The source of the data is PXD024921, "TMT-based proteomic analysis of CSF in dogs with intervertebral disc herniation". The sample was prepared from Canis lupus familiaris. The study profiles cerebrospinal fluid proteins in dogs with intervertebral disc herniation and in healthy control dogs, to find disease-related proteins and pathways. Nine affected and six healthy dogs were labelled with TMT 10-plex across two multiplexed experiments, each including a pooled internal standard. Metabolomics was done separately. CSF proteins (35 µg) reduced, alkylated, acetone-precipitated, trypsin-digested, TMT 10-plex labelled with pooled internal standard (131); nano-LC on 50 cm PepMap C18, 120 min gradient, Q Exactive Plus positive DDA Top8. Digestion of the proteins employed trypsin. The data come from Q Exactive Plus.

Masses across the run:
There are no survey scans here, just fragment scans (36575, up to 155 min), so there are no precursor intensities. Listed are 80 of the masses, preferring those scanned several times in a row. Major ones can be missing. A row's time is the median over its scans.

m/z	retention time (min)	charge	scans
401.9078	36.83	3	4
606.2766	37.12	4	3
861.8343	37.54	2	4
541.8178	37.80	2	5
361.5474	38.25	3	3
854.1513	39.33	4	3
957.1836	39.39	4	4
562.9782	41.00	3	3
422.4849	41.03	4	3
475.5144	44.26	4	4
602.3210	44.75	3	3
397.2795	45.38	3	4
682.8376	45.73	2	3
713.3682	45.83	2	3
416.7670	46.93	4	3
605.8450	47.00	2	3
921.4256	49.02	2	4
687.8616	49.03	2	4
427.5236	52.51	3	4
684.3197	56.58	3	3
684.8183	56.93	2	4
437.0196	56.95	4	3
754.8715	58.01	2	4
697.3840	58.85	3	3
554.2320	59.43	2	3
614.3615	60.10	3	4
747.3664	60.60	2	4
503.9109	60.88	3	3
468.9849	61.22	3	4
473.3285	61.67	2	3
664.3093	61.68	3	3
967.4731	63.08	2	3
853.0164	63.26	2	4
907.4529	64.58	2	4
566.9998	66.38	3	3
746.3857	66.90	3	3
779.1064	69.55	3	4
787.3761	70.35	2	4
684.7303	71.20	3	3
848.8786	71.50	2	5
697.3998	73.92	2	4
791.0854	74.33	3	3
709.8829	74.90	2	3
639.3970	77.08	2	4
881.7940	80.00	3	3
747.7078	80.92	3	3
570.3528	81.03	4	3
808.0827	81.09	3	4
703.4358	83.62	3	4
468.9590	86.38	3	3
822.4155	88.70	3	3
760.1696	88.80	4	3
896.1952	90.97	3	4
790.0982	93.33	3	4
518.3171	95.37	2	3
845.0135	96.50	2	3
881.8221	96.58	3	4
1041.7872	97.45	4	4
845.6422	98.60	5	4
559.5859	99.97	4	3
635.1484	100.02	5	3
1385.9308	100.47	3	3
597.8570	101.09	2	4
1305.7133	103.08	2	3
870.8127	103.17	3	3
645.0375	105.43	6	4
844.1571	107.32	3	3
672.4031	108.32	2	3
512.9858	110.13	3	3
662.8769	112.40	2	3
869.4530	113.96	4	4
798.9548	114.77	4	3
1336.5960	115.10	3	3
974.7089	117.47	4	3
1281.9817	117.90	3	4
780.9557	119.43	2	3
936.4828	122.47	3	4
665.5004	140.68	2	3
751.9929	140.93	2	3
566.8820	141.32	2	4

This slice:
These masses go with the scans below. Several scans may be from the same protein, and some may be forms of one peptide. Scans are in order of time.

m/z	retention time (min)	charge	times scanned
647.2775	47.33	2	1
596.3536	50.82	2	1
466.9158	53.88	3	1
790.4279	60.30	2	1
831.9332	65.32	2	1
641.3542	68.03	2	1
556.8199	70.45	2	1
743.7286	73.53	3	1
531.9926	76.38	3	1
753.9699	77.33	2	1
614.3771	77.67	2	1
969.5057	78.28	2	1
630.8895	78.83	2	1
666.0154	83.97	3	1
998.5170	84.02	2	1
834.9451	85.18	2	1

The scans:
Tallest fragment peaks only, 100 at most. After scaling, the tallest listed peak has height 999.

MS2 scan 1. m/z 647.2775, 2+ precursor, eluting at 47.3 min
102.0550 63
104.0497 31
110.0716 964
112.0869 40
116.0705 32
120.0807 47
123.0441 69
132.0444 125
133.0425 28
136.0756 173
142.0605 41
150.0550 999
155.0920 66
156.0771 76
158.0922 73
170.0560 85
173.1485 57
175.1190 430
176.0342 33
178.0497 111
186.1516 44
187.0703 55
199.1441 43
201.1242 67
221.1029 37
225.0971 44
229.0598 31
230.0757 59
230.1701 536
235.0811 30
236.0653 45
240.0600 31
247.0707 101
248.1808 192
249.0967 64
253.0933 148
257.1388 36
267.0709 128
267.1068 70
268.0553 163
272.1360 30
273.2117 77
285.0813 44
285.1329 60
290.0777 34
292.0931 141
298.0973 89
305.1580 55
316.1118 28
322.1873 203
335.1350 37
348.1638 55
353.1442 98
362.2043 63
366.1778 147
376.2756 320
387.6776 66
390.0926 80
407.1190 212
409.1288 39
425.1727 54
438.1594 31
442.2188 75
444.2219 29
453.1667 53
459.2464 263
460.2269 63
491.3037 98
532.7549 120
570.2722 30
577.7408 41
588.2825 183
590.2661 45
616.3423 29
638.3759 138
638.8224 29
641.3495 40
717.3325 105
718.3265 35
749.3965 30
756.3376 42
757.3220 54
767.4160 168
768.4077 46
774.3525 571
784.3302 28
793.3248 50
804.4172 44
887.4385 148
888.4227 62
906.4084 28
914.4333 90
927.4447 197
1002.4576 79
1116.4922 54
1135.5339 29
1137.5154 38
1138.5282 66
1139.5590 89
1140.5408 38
Ions assigned: none made
Leading candidate: no confident match

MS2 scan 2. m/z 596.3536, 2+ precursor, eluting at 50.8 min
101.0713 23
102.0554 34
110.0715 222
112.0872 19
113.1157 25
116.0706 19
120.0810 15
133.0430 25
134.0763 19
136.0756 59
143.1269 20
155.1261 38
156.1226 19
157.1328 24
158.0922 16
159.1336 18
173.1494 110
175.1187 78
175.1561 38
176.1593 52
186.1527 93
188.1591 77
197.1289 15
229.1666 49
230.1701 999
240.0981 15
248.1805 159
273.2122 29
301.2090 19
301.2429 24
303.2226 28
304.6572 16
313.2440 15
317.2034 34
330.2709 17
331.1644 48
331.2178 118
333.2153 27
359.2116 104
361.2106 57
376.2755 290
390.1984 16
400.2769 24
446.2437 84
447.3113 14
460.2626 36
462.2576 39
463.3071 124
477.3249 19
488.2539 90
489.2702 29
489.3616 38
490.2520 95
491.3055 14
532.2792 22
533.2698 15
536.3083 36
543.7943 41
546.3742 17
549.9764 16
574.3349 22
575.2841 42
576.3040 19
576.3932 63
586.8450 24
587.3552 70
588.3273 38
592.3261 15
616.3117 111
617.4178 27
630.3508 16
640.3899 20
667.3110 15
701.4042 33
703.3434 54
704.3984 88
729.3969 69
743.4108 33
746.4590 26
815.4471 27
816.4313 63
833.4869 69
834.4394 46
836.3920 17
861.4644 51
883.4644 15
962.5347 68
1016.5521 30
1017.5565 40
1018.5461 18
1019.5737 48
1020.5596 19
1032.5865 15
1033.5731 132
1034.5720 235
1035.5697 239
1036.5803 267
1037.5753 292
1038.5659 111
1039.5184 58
Ions assigned: none made
Leading candidate: unidentified

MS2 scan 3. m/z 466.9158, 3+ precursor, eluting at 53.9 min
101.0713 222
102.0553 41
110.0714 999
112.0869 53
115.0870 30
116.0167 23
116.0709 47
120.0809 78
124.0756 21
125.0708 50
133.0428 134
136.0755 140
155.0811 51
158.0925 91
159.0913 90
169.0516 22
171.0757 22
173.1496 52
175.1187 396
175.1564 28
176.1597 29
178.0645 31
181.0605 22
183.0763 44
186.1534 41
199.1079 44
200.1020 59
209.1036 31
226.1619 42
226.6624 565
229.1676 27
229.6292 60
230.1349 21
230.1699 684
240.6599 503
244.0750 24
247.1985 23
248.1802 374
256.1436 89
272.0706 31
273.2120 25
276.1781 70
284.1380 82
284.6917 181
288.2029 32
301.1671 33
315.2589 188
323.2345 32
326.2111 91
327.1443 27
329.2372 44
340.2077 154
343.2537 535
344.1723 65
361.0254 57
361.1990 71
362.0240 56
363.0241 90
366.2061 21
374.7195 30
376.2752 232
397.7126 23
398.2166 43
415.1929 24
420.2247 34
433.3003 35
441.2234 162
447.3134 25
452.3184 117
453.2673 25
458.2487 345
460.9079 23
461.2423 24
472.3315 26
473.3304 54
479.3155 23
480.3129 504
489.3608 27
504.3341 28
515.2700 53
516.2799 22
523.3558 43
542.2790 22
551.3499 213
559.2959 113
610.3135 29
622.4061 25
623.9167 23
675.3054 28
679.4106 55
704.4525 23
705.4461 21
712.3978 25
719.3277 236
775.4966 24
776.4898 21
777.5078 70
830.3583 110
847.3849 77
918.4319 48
Ions assigned:
  175.1187 y1
  361.1990 y2
  458.2487 y3
  229.6292 y3^2
  559.2959 y4
  719.3277 y5
  847.3849 y6
  918.4319 y7
  343.2537 b1
  480.3129 b2
  240.6599 b2^2
  551.3499 b3
  276.1781 b3^2
  679.4106 b4
  340.2077 b4^2
  420.2247 b5^2
  158.0925 y1-NH3
  344.1723 y2-NH3
  441.2234 y3-NH3
  830.3583 y6-NH3
  415.1929 y6-H2O^2
  315.2589 a1
  452.3184 a2
  523.3558 a3
  460.9079 precursor-NH3^3
  199.1079 int TP
  200.1020 int AQ
  209.1036 int HA
  256.1436 int PW-CO
  284.1380 int PW
  101.0713 imm(Q)
  110.0714 imm(H)
  112.0869 imm(R-NH3)
  133.0428 imm(C(cam))
  159.0913 imm(W)
  230.1699 intact tag
  461.2423 precursor-NH3^3 isotope
Leading candidate: (+229.16)-LHAQC(+57.02)TPWR as its M+1 isotope
Reliability: very high, 99%
Source protein: Folate receptor-like domain-containing protein (LOC476816, A0A8C0MV58)

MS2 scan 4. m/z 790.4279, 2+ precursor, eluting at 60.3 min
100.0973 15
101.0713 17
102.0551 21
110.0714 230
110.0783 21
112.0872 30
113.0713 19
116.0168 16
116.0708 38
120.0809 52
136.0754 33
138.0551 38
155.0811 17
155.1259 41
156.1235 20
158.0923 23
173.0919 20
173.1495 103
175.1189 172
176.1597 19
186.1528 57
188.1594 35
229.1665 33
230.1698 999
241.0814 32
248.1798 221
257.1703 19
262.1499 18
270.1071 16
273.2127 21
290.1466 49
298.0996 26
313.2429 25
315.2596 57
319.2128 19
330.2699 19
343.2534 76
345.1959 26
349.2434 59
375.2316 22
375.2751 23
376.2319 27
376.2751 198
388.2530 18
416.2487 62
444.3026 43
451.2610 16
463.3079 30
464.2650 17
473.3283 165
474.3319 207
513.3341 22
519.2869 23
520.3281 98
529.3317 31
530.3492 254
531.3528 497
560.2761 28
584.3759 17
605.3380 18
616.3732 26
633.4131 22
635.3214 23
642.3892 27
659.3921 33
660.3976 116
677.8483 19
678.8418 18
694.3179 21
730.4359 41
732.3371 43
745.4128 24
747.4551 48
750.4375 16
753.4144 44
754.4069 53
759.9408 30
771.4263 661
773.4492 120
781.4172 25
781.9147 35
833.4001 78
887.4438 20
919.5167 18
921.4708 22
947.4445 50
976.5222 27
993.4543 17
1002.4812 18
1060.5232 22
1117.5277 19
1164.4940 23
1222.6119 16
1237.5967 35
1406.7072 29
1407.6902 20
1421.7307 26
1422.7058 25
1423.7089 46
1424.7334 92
Ions assigned:
  376.2751 y1
  463.3079 y2
  520.3281 y3
  633.4131 y4
  747.4551 y5
  976.5222 y8
  1237.5967 y10
  343.2534 b1
  444.3026 b2
  833.4001 b6
  947.4445 b7
  1060.5232 b8
  730.4359 y5-NH3
  315.2596 a1
  781.4172 precursor-H2O^2
  781.9147 precursor-NH3^2
  230.1698 intact tag
Leading candidate: (+229.16)-ITC(+57.02)GGDNIGSK(+229.16)
Reliability: high, 90%
Source protein: Ig-like domain-containing protein (A0A8I3QB67)

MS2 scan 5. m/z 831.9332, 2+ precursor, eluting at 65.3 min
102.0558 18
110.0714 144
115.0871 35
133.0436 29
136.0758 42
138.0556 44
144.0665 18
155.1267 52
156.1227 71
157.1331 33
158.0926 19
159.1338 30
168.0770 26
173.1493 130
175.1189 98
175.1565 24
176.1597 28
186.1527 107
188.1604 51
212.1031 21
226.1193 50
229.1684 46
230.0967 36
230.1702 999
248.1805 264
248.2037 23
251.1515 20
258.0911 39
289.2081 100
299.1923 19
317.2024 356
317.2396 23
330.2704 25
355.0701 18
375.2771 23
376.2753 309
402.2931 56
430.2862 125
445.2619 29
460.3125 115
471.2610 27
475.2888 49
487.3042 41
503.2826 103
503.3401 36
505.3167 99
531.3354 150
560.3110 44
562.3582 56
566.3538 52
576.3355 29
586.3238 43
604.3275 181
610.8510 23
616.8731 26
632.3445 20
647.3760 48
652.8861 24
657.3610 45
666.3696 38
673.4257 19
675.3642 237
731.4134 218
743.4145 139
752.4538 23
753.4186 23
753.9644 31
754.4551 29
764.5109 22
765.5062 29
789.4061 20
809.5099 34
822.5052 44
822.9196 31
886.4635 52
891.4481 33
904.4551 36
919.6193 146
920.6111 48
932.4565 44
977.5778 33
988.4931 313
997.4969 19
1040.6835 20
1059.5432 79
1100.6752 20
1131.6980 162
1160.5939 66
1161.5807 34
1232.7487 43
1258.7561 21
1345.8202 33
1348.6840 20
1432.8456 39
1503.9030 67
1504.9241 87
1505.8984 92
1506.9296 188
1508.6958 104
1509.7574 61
Ions assigned:
  376.2753 y1
  505.3167 y2
  731.4134 y4
  891.4481 y5
  988.4931 y6
  1059.5432 y7
  1160.5939 y8
  317.2024 b1
  503.2826 b2
  604.3275 b3
  675.3642 b4
  932.4565 b6
  487.3042 y2-H2O
  586.3238 b3-H2O
  657.3610 b4-H2O
  289.2081 a1
  475.2888 a2
  576.3355 a3
  647.3760 a4
  904.4551 a6
  822.9196 precursor-H2O^2
  102.0558 imm(E)
  133.0436 imm(C(cam))
  230.1702 intact tag
Leading candidate: (+229.16)-SWTAPC(+57.02)PEEK(+229.16)
Reliability: very high, 99%
Source protein: Phosphatidylinositol-glycan-specific phospholipase D (GPLD1, A0A8P0PCS1)
Probable second peptide in the scan: (+229.16)-SLTPDK(+229.16)WK(+229.16) (2+), giving b2 430.2862, b3 531.3354, y2 562.3582, b5 743.4145, y3 919.6193, b6 1100.6752, y5 1131.6980, y6 1232.7487, y7 1345.8202

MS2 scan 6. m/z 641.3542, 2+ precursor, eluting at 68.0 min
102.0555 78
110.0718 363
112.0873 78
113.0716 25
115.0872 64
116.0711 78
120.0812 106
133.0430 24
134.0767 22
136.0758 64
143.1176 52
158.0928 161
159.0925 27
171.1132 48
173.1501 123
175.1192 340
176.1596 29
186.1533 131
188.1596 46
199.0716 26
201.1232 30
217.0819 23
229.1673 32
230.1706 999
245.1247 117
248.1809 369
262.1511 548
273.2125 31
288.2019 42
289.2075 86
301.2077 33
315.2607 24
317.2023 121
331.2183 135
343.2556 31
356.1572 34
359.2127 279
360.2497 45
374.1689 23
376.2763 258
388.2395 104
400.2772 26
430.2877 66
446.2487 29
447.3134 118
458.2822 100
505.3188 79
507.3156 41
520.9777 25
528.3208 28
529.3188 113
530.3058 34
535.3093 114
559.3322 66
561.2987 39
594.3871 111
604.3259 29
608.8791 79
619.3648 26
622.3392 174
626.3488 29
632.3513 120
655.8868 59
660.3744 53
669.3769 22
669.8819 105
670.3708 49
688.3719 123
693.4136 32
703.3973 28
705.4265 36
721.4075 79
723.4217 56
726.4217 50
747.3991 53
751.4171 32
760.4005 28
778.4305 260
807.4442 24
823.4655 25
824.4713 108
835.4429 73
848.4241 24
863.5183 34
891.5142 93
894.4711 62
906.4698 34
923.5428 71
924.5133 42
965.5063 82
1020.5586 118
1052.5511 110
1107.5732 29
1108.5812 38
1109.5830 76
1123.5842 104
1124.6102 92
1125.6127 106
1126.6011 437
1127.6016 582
Ions assigned:
  175.1192 y1
  262.1511 y2
  561.2987 y5
  660.3744 y6
  747.3991 y7
  894.4711 y8
  965.5063 y9
  317.2023 b1
  388.2395 b2
  535.3093 b3
  622.3392 b4
  721.4075 b5
  778.4305 b6
  891.5142 b7
  1020.5586 b8
  158.0928 y1-NH3
  245.1247 y2-NH3
  374.1689 y3-NH3
  604.3259 b4-H2O
  703.3973 b5-H2O
  289.2075 a1
  507.3156 a3
  693.4136 a5
  863.5183 a7
  632.3513 precursor-H2O^2
  102.0555 imm(E)
  112.0873 imm(R-NH3)
  120.0812 imm(F)
  230.1706 intact tag
Leading candidate: (+229.16)-SAFSVGLESR
Reliability: very high, 99%
Source protein: Adiponectin D (ADIPOQ, A0A0B4J198)
Probable second peptide in the scan: (+229.16)-EVTEFAK(+229.16) (2+), giving y1 376.2763, y2 447.3134, b2 458.2822, b3 559.3322, b4 688.3719, y4 723.4217, y5 824.4713, b5 835.4429, y6 923.5428

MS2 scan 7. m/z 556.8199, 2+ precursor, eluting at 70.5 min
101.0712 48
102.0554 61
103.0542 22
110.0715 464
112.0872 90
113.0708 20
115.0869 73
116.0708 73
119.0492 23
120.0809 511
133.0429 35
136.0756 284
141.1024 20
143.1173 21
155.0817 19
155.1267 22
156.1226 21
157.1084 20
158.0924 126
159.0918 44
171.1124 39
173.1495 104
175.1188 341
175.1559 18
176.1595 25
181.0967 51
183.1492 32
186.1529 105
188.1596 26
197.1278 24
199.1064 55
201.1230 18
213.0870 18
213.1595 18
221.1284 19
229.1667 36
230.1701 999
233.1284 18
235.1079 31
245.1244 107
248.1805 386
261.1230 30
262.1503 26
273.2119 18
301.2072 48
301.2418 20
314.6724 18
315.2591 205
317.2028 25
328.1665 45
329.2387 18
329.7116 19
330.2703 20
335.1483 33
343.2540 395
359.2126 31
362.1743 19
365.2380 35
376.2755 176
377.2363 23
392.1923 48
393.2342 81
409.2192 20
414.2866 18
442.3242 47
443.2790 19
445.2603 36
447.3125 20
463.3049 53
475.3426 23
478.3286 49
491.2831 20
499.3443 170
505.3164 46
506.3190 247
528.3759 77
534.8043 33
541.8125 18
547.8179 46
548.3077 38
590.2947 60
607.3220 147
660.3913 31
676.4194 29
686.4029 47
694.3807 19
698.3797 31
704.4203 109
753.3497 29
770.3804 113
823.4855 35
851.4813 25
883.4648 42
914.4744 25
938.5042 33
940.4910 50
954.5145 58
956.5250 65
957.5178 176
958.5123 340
Ions assigned:
  175.1188 y1
  262.1503 y2
  409.2192 y3
  607.3220 y5
  770.3804 y6
  343.2540 b1
  506.3190 b2
  704.4203 b4
  851.4813 b5
  938.5042 b6
  157.1084 y1-H2O
  158.0924 y1-NH3
  245.1244 y2-NH3
  392.1923 y3-NH3
  590.2947 y5-NH3
  753.3497 y6-NH3
  686.4029 b4-H2O
  315.2591 a1
  478.3286 a2
  676.4194 a4
  823.4855 a5
  547.8179 precursor-H2O^2
  548.3077 precursor-NH3^2
  112.0872 imm(R-NH3)
  120.0809 imm(F)
  136.0756 imm(Y)
  230.1701 intact tag
Leading candidate: (+229.16)-LYPTFSR
Reliability: high, 95%
Source protein: Phosphatidylinositol-glycan-specific phospholipase D (GPLD1, A0A8P0PCS1)

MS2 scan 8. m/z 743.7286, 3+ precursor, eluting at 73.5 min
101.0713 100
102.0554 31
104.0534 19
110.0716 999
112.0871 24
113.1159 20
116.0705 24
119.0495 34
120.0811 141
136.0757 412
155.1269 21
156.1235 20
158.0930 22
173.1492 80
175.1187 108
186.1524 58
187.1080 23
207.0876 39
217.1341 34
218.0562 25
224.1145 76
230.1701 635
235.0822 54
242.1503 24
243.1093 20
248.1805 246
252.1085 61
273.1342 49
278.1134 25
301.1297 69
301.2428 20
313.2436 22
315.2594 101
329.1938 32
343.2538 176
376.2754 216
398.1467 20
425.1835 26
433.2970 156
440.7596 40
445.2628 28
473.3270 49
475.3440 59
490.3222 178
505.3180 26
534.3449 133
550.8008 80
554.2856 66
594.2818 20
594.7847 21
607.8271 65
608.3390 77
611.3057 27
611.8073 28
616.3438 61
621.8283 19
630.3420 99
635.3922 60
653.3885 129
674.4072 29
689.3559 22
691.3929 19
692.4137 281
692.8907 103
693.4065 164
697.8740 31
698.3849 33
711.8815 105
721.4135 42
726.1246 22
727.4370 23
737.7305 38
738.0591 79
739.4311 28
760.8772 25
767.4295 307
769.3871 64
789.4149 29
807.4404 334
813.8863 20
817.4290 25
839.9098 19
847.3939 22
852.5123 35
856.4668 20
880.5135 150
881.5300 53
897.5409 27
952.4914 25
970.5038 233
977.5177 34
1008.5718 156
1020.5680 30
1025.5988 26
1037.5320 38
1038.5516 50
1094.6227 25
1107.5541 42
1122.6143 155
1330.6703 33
Ions assigned:
  376.2754 y1
  433.2970 y2
  534.3449 y3
  635.3922 y4
  692.4137 y5
  807.4404 y6
  970.5038 y7
  1107.5541 y8
  554.2856 y8^2
  611.3057 y9^2
  343.2538 b1
  490.3222 b2
  653.3885 b3
  767.4295 b4
  880.5135 b5
  1008.5718 b6
  1122.6143 b7
  630.3420 b8^2
  769.3871 b10^2
  674.4072 y5-H2O
  952.4914 y7-H2O
  621.8283 b8-NH3^2
  760.8772 b10-NH3^2
  839.9098 b12-NH3^2
  315.2594 a1
  739.4311 a4
  852.5123 a5
  1094.6227 a7
  737.7305 precursor-H2O^3
  738.0591 precursor-NH3^3
  224.1145 int NH-CO
  242.1503 int LQ
  243.1093 int QN
  252.1085 int NH
  273.1342 int HY-CO
  278.1134 int YN
  301.1297 int HY
  425.1835 int FYN
  101.0713 imm(Q)
  110.0716 imm(H)
  120.0811 imm(F)
  136.0757 imm(Y)
  230.1701 intact tag
  611.8073 y9^2 isotope
Leading candidate: (+229.16)-IFYNLQNHYDGTTGK(+229.16)
Reliability: very high, 99%
Source protein: Adiponectin D (ADIPOQ, A0A0B4J198)

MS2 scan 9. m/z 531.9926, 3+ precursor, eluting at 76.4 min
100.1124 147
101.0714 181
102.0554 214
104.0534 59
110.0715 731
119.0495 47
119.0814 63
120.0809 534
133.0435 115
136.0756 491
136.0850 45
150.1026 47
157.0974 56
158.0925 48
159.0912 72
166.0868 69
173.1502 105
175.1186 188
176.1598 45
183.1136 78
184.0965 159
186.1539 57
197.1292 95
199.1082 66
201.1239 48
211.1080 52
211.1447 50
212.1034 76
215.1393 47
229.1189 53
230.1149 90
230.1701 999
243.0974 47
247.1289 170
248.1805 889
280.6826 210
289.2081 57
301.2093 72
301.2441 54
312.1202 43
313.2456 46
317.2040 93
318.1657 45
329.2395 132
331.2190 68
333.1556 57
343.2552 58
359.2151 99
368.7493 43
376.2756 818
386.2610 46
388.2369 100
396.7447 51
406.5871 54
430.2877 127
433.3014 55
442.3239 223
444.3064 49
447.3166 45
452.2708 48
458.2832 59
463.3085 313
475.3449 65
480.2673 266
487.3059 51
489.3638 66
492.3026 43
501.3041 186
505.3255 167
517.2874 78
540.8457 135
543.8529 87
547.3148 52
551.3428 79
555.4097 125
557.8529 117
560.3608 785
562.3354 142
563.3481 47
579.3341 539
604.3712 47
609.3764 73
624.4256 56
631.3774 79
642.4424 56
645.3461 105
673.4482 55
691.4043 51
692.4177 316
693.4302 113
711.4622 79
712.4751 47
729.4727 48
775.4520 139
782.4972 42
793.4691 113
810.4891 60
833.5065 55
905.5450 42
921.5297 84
Ions assigned:
  376.2756 y1
  463.3085 y2
  560.3608 y3
  280.6826 y3^2
  673.4482 y4
  557.8529 y8^2
  317.2040 b1
  480.2673 b2
  579.3341 b3
  692.4177 b4
  793.4691 b5
  921.5297 b6
  775.4520 b5-H2O
  289.2081 a1
  452.2708 a2
  551.3428 a3
  101.0714 imm(Q)
  136.0756 imm(Y)
  230.1701 intact tag
Leading candidate: (+229.16)-SYVLTQLPSK(+229.16)
Reliability: very high, 99%
Source protein: Ig-like domain-containing protein (A0A8I3QB67)

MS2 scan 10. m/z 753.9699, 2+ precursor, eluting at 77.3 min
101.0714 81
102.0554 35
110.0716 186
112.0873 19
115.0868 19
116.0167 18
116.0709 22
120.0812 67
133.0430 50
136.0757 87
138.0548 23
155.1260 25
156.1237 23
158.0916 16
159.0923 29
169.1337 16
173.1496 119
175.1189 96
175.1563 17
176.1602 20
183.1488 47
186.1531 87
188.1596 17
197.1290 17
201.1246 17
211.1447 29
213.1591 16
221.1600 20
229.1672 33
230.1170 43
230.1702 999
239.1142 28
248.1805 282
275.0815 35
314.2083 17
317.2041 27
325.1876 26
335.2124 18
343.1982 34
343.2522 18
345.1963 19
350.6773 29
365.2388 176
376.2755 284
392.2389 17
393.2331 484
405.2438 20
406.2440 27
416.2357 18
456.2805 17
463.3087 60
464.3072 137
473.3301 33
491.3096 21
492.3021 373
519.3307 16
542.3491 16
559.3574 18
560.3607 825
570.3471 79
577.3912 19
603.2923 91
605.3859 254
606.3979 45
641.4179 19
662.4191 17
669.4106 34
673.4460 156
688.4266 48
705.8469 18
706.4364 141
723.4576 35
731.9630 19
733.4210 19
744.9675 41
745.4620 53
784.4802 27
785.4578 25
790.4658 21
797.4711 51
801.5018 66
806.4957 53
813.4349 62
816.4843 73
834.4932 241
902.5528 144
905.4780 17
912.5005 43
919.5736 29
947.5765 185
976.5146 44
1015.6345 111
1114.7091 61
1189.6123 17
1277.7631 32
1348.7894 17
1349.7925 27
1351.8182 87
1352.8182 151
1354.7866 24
Relative to scan 9, the neutral mass is about 87.03 Da lighter. Shared peaks include that scan's y1, y2, y3 and y4. Moved by the same mass: scan 9's b2 to 393.2331 (b1 here), b3 to 492.3021 (b2 here), b4 to 605.3859 (b3 here), b5 to 706.4364 (b4 here), b6 to 834.4932 (b5 here).
Ions assigned:
  376.2755 y1
  463.3087 y2
  560.3607 y3
  673.4460 y4
  801.5018 y5
  902.5528 y6
  1015.6345 y7
  1114.7091 y8
  393.2331 b1
  492.3021 b2
  605.3859 b3
  706.4364 b4
  834.4932 b5
  947.5765 b6
  542.3491 y3-H2O
  784.4802 y5-NH3
  688.4266 b4-H2O
  816.4843 b5-H2O
  365.2388 a1
  464.3072 a2
  577.3912 a3
  806.4957 a5
  744.9675 precursor-H2O^2
  745.4620 precursor-NH3^2
  183.1488 int LP-CO
  211.1447 int LP
  213.1591 int VL
  314.2083 int VLT
  325.1876 int LTQ-H2O
  343.1982 int LTQ
  456.2805 int LTQL
  101.0714 imm(Q)
  136.0757 imm(Y)
  230.1702 intact tag
Leading candidate: (+229.16)-YVLTQLPSK(+229.16)
Reliability: very high, 99%
Source protein: Ig-like domain-containing protein (A0A8I3QB67)

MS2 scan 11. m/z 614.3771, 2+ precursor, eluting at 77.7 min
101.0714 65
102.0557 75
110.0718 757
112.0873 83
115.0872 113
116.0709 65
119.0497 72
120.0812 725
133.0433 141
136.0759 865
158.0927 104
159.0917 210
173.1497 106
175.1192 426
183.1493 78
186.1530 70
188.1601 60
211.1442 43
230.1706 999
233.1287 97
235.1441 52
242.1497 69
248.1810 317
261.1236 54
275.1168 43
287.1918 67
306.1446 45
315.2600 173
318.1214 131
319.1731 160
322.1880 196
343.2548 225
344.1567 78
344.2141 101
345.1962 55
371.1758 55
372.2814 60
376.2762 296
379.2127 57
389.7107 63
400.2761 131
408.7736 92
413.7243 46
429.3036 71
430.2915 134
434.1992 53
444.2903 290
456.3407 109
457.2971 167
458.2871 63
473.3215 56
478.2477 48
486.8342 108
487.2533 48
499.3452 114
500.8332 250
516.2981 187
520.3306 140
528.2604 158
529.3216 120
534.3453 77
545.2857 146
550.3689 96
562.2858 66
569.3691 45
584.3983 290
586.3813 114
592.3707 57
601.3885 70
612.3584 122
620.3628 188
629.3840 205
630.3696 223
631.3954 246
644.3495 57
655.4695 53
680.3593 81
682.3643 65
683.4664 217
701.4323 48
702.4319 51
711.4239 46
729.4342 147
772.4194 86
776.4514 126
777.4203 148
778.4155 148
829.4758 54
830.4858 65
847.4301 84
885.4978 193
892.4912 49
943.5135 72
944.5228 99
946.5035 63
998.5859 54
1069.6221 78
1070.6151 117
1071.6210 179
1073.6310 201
Ions assigned:
  175.1192 y1
  545.2857 y4
  644.3495 y5
  772.4194 y6
  885.4978 y7
  343.2548 b1
  456.3407 b2
  584.3983 b3
  683.4664 b4
  158.0927 y1-NH3
  318.1214 y2-NH3
  528.2604 y4-NH3
  315.2600 a1
  655.4695 a4
  101.0714 imm(Q)
  112.0873 imm(R-NH3)
  133.0433 imm(C(cam))
  230.1706 intact tag
Leading candidate: (+229.16)-ILQVPLC(+57.02)R
Reliability: high, 95%
Source protein: Folate receptor-like domain-containing protein (LOC476816, A0A8C0MV58)

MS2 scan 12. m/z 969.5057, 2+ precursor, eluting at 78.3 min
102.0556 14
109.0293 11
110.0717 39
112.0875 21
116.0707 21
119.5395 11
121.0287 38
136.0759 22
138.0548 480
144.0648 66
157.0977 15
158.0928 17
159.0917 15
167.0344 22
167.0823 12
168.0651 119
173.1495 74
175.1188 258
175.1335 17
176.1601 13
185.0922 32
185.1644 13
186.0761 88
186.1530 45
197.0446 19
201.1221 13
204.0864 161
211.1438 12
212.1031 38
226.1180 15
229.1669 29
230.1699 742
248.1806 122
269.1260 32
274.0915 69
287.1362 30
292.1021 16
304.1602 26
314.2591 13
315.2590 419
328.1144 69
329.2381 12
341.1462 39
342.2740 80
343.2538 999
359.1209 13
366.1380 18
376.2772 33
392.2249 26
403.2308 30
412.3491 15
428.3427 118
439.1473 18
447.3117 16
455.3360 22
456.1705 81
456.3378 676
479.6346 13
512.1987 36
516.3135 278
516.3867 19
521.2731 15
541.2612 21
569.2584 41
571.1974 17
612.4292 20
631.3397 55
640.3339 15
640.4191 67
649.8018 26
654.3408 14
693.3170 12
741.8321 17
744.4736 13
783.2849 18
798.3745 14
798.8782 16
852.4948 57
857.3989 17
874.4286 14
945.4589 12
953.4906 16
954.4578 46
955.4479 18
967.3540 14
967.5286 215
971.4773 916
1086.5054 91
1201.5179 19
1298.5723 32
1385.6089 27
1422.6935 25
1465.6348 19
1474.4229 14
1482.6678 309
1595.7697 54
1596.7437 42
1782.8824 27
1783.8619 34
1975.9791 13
Ions assigned:
  175.1188 y1
  304.1602 y2
  403.2308 y3
  516.3135 y4
  631.3397 y5
  874.4286 y7
  971.4773 y8
  1086.5054 y9
  1201.5179 y10
  1298.5723 y11
  649.8018 y11^2
  1385.6089 y12
  693.3170 y12^2
  1482.6678 y13
  741.8321 y13^2
  1595.7697 y14
  798.3745 y14^2
  343.2538 b1
  456.3378 b2
  640.4191 b4
  852.4948 b6
  967.5286 b7
  1422.6935 b11
  158.0928 y1-NH3
  287.1362 y2-NH3
  857.3989 y7-NH3
  954.4578 y8-NH3
  1465.6348 y13-NH3
  315.2590 a1
  428.3427 a2
  612.4292 a4
  157.0977 int PS-CO
  167.0823 int PS-H2O
  185.0922 int PS
  211.1438 int IP
  212.1031 int PN
  328.1144 int PDD
  341.1462 int PNE
  359.1209 int NED
  456.1705 int DPNE
  512.1987 int PSPDD
  569.2584 int PNEDI
  102.0556 imm(E)
  112.0875 imm(R-NH3)
  230.1699 intact tag
  798.8782 y14^2 isotope
Leading candidate: (+229.16)-IIPSPDDPNEDIVER
Reliability: very high, 99%
Source protein: Joining chain of multimeric IgA and IgM (JCHAIN, A0A8C0Q3V1)

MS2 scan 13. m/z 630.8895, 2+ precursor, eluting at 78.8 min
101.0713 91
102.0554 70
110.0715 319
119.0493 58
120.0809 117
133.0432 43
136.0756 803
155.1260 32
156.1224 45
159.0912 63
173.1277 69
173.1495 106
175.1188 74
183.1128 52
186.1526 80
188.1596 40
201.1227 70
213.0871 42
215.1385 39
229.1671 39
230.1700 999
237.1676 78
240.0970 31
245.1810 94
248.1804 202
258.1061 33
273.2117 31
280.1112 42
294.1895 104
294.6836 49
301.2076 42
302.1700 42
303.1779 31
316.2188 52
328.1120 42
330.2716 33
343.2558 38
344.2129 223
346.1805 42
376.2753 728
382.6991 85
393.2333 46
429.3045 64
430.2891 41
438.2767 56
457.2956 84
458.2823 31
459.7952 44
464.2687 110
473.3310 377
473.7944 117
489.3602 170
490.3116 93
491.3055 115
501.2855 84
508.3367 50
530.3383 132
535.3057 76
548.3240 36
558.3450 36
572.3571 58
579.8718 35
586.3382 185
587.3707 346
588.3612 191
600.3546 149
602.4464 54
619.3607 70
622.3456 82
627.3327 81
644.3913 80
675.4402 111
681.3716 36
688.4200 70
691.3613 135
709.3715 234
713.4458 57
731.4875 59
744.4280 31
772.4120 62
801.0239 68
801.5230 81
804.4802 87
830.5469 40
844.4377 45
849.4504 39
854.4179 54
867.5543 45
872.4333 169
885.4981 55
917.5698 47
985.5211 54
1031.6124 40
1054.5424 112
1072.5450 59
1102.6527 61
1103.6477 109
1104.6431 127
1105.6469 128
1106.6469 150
Ions assigned:
  376.2753 y1
  489.3602 y2
  675.4402 y3
  804.4802 y4
  917.5698 y5
  344.2129 b2
  457.2956 b3
  586.3382 b4
  772.4120 b5
  885.4981 b6
  316.2188 a2
  429.3045 a3
  558.3450 a4
  744.4280 a5
  102.0554 imm(E)
  159.0912 imm(W)
  230.1700 intact tag
Leading candidate: (+229.16)-GGLEWLK(+229.16)
Reliability: high, 95%
Source protein: Chloride channel protein (CLCNK, A0A8C0Q3H4)

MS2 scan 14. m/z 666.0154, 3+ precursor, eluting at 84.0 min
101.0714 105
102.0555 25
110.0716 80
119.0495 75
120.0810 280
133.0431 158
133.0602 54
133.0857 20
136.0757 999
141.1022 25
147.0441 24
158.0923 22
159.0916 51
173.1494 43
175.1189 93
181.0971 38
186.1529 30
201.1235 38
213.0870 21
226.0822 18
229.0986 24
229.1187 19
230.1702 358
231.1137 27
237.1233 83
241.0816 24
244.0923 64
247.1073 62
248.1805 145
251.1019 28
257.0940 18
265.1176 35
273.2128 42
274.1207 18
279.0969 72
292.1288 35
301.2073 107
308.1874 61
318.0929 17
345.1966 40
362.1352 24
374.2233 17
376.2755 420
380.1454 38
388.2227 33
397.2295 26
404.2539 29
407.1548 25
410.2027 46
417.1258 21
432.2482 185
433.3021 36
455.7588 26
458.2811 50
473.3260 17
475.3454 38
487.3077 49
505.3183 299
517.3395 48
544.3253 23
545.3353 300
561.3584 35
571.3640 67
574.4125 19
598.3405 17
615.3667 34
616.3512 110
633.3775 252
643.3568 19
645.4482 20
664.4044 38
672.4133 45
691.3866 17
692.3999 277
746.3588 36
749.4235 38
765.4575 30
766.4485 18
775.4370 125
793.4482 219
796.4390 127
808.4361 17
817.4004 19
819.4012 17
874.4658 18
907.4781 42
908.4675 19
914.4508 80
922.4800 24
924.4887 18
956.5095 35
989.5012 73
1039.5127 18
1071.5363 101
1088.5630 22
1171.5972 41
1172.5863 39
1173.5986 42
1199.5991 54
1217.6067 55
Ions assigned:
  376.2755 y1
  505.3183 y2
  633.3775 y3
  796.4390 y4
  301.2073 b1
  432.2482 b2
  545.3353 b3
  692.3999 b4
  793.4482 b5
  956.5095 b6
  1071.5363 b7
  1199.5991 b8
  487.3077 y2-H2O
  615.3667 y3-H2O
  616.3512 y3-NH3
  308.1874 y3-H2O^2
  907.4781 y5-NH3
  775.4370 b5-H2O
  273.2128 a1
  404.2539 a2
  517.3395 a3
  664.4044 a4
  765.4575 a5
  1171.5972 a8
  237.1233 int TY-CO
  244.0923 int DQ
  247.1073 int TY-H2O
  251.1019 int YD-CO
  265.1176 int TY
  279.0969 int YD
  292.1288 int QY
  362.1352 int TYD-H2O
  380.1454 int TYD
  407.1548 int YDQ
  101.0714 imm(Q)
  102.0555 imm(E)
  120.0810 imm(F)
  136.0757 imm(Y)
  230.1702 intact tag
Leading candidate: (+229.16)-AMLFTYDQYQEK(+229.16) as its M+1 isotope
Reliability: very high, 99%
Source protein: Adiponectin D (ADIPOQ, A0A0B4J198)

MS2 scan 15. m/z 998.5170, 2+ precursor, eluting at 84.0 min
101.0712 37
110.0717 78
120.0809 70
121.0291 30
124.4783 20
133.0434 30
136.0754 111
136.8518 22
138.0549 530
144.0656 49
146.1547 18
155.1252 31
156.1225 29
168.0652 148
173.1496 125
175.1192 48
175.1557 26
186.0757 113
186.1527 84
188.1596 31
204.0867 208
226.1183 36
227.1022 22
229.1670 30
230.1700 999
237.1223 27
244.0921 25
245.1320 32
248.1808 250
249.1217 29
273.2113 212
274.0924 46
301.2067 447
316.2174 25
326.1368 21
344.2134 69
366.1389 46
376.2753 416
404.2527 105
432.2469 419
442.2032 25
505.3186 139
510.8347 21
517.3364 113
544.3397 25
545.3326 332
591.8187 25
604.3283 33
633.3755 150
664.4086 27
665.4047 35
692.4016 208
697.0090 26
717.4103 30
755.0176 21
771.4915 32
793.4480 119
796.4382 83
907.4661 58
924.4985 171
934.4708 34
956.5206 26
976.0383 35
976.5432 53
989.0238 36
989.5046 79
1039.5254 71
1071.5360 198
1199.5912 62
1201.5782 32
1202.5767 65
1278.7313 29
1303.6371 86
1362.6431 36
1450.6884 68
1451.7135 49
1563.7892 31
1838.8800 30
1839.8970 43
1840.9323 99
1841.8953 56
Ions assigned:
  376.2753 y1
  505.3186 y2
  633.3755 y3
  796.4382 y4
  924.4985 y5
  1039.5254 y6
  1202.5767 y7
  1303.6371 y8
  1563.7892 y10
  301.2067 b1
  432.2469 b2
  545.3326 b3
  692.4016 b4
  793.4480 b5
  1071.5360 b7
  1199.5912 b8
  907.4661 y5-NH3
  273.2113 a1
  404.2527 a2
  517.3364 a3
  664.4086 a4
  989.5046 precursor-NH3^2
  244.0921 int DQ
  245.1320 int ML
  249.1217 int FT
  101.0712 imm(Q)
  120.0809 imm(F)
  136.0754 imm(Y)
  230.1700 intact tag
Leading candidate: (+229.16)-AMLFTYDQYQEK(+229.16) as its M+1 isotope
Reliability: very high, 99%
Source protein: Adiponectin D (ADIPOQ, A0A0B4J198)

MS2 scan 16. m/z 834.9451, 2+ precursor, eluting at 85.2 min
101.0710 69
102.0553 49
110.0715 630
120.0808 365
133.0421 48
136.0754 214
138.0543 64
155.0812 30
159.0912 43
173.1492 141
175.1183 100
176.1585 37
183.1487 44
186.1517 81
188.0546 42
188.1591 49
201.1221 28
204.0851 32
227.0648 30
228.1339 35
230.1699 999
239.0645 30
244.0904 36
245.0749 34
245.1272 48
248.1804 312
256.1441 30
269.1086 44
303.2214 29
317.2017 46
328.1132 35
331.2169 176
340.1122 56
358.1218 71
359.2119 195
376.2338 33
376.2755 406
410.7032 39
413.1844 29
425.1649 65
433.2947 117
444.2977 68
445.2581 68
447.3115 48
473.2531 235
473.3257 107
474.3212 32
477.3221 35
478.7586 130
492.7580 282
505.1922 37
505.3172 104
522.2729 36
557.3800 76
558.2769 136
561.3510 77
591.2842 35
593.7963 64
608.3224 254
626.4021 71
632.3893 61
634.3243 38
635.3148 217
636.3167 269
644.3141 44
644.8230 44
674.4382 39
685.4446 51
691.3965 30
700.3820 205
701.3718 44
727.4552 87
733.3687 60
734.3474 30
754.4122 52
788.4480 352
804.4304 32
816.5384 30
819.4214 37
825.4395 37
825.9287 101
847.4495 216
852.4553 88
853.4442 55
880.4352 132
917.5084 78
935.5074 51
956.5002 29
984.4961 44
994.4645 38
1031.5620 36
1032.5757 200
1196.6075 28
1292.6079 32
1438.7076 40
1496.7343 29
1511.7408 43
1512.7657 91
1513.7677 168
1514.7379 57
Ions assigned:
  376.2755 y1
  505.3172 y2
  691.3965 y3
  788.4480 y4
  935.5074 y5
  1032.5757 y6
  359.2119 b1
  473.2531 b2
  636.3167 b3
  733.3687 b4
  880.4352 b5
  1292.6079 b8
  917.5084 y5-H2O
  331.2169 a1
  445.2581 a2
  608.3224 a3
  825.4395 precursor-H2O^2
  825.9287 precursor-NH3^2
  102.0553 imm(E)
  120.0808 imm(F)
  136.0754 imm(Y)
  159.0912 imm(W)
  230.1699 intact tag
Leading candidate: (+229.16)-ENYPFPWEK(+229.16) as its M+1 isotope
Reliability: very high, 99%
Source protein: Phosphatidylinositol-glycan-specific phospholipase D (GPLD1, A0A8P0PCS1)

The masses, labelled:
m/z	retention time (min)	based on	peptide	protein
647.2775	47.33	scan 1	unassigned	-
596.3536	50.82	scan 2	unassigned	-
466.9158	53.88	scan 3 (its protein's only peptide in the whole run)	(+229.16)-LHAQC(+57.02)TPWR as its M+1 isotope	Folate receptor-like domain-containing protein (A0A8C0MV58) (rests on one peptide)
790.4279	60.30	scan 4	(+229.16)-ITC(+57.02)GGDNIGSK(+229.16)	Ig-like domain-containing protein (A0A8I3QB67)
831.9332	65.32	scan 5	(+229.16)-SWTAPC(+57.02)PEEK(+229.16)	GPLD1
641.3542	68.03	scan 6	(+229.16)-SAFSVGLESR	ADIPOQ
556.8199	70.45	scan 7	(+229.16)-LYPTFSR	GPLD1
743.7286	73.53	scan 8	(+229.16)-IFYNLQNHYDGTTGK(+229.16)	ADIPOQ
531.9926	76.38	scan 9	(+229.16)-SYVLTQLPSK(+229.16)	Ig-like domain-containing protein (A0A8I3QB67)
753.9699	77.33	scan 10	(+229.16)-YVLTQLPSK(+229.16)	Ig-like domain-containing protein (A0A8I3QB67)
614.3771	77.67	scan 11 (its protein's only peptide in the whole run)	(+229.16)-ILQVPLC(+57.02)R	Folate receptor-like domain-containing protein (A0A8C0MV58) (rests on one peptide)
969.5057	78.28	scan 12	(+229.16)-IIPSPDDPNEDIVER	JCHAIN
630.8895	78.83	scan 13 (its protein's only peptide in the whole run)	(+229.16)-GGLEWLK(+229.16)	CLCNK (rests on one peptide)
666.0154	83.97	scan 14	(+229.16)-AMLFTYDQYQEK(+229.16) as its M+1 isotope	ADIPOQ
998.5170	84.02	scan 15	(+229.16)-AMLFTYDQYQEK(+229.16) as its M+1 isotope	ADIPOQ
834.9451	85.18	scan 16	(+229.16)-ENYPFPWEK(+229.16) as its M+1 isotope	GPLD1

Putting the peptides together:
- Scans 3 and 11: 2 peptides of Folate receptor-like domain-containing protein (LOC476816, A0A8C0MV58). These scans cover residues 55-63 and 131-138 of its 263 residues.
- Scans 4, 9 and 10: 3 peptides of Ig-like domain-containing protein (A0A8I3QB67). These scans cover residues 20-29 and 39-49 of its 183 residues.
- Scans 5, 7 and 16: 3 peptides of Phosphatidylinositol-glycan-specific phospholipase D (GPLD1, A0A8P0PCS1). These scans cover residues 105-113, 231-237 and 779-788 of its 842 residues.
- Scans 6, 8, 14 and 15: 3 peptides of Adiponectin D (ADIPOQ, A0A0B4J198). These scans cover residues 122-131, 144-158 and 190-201 of its 253 residues.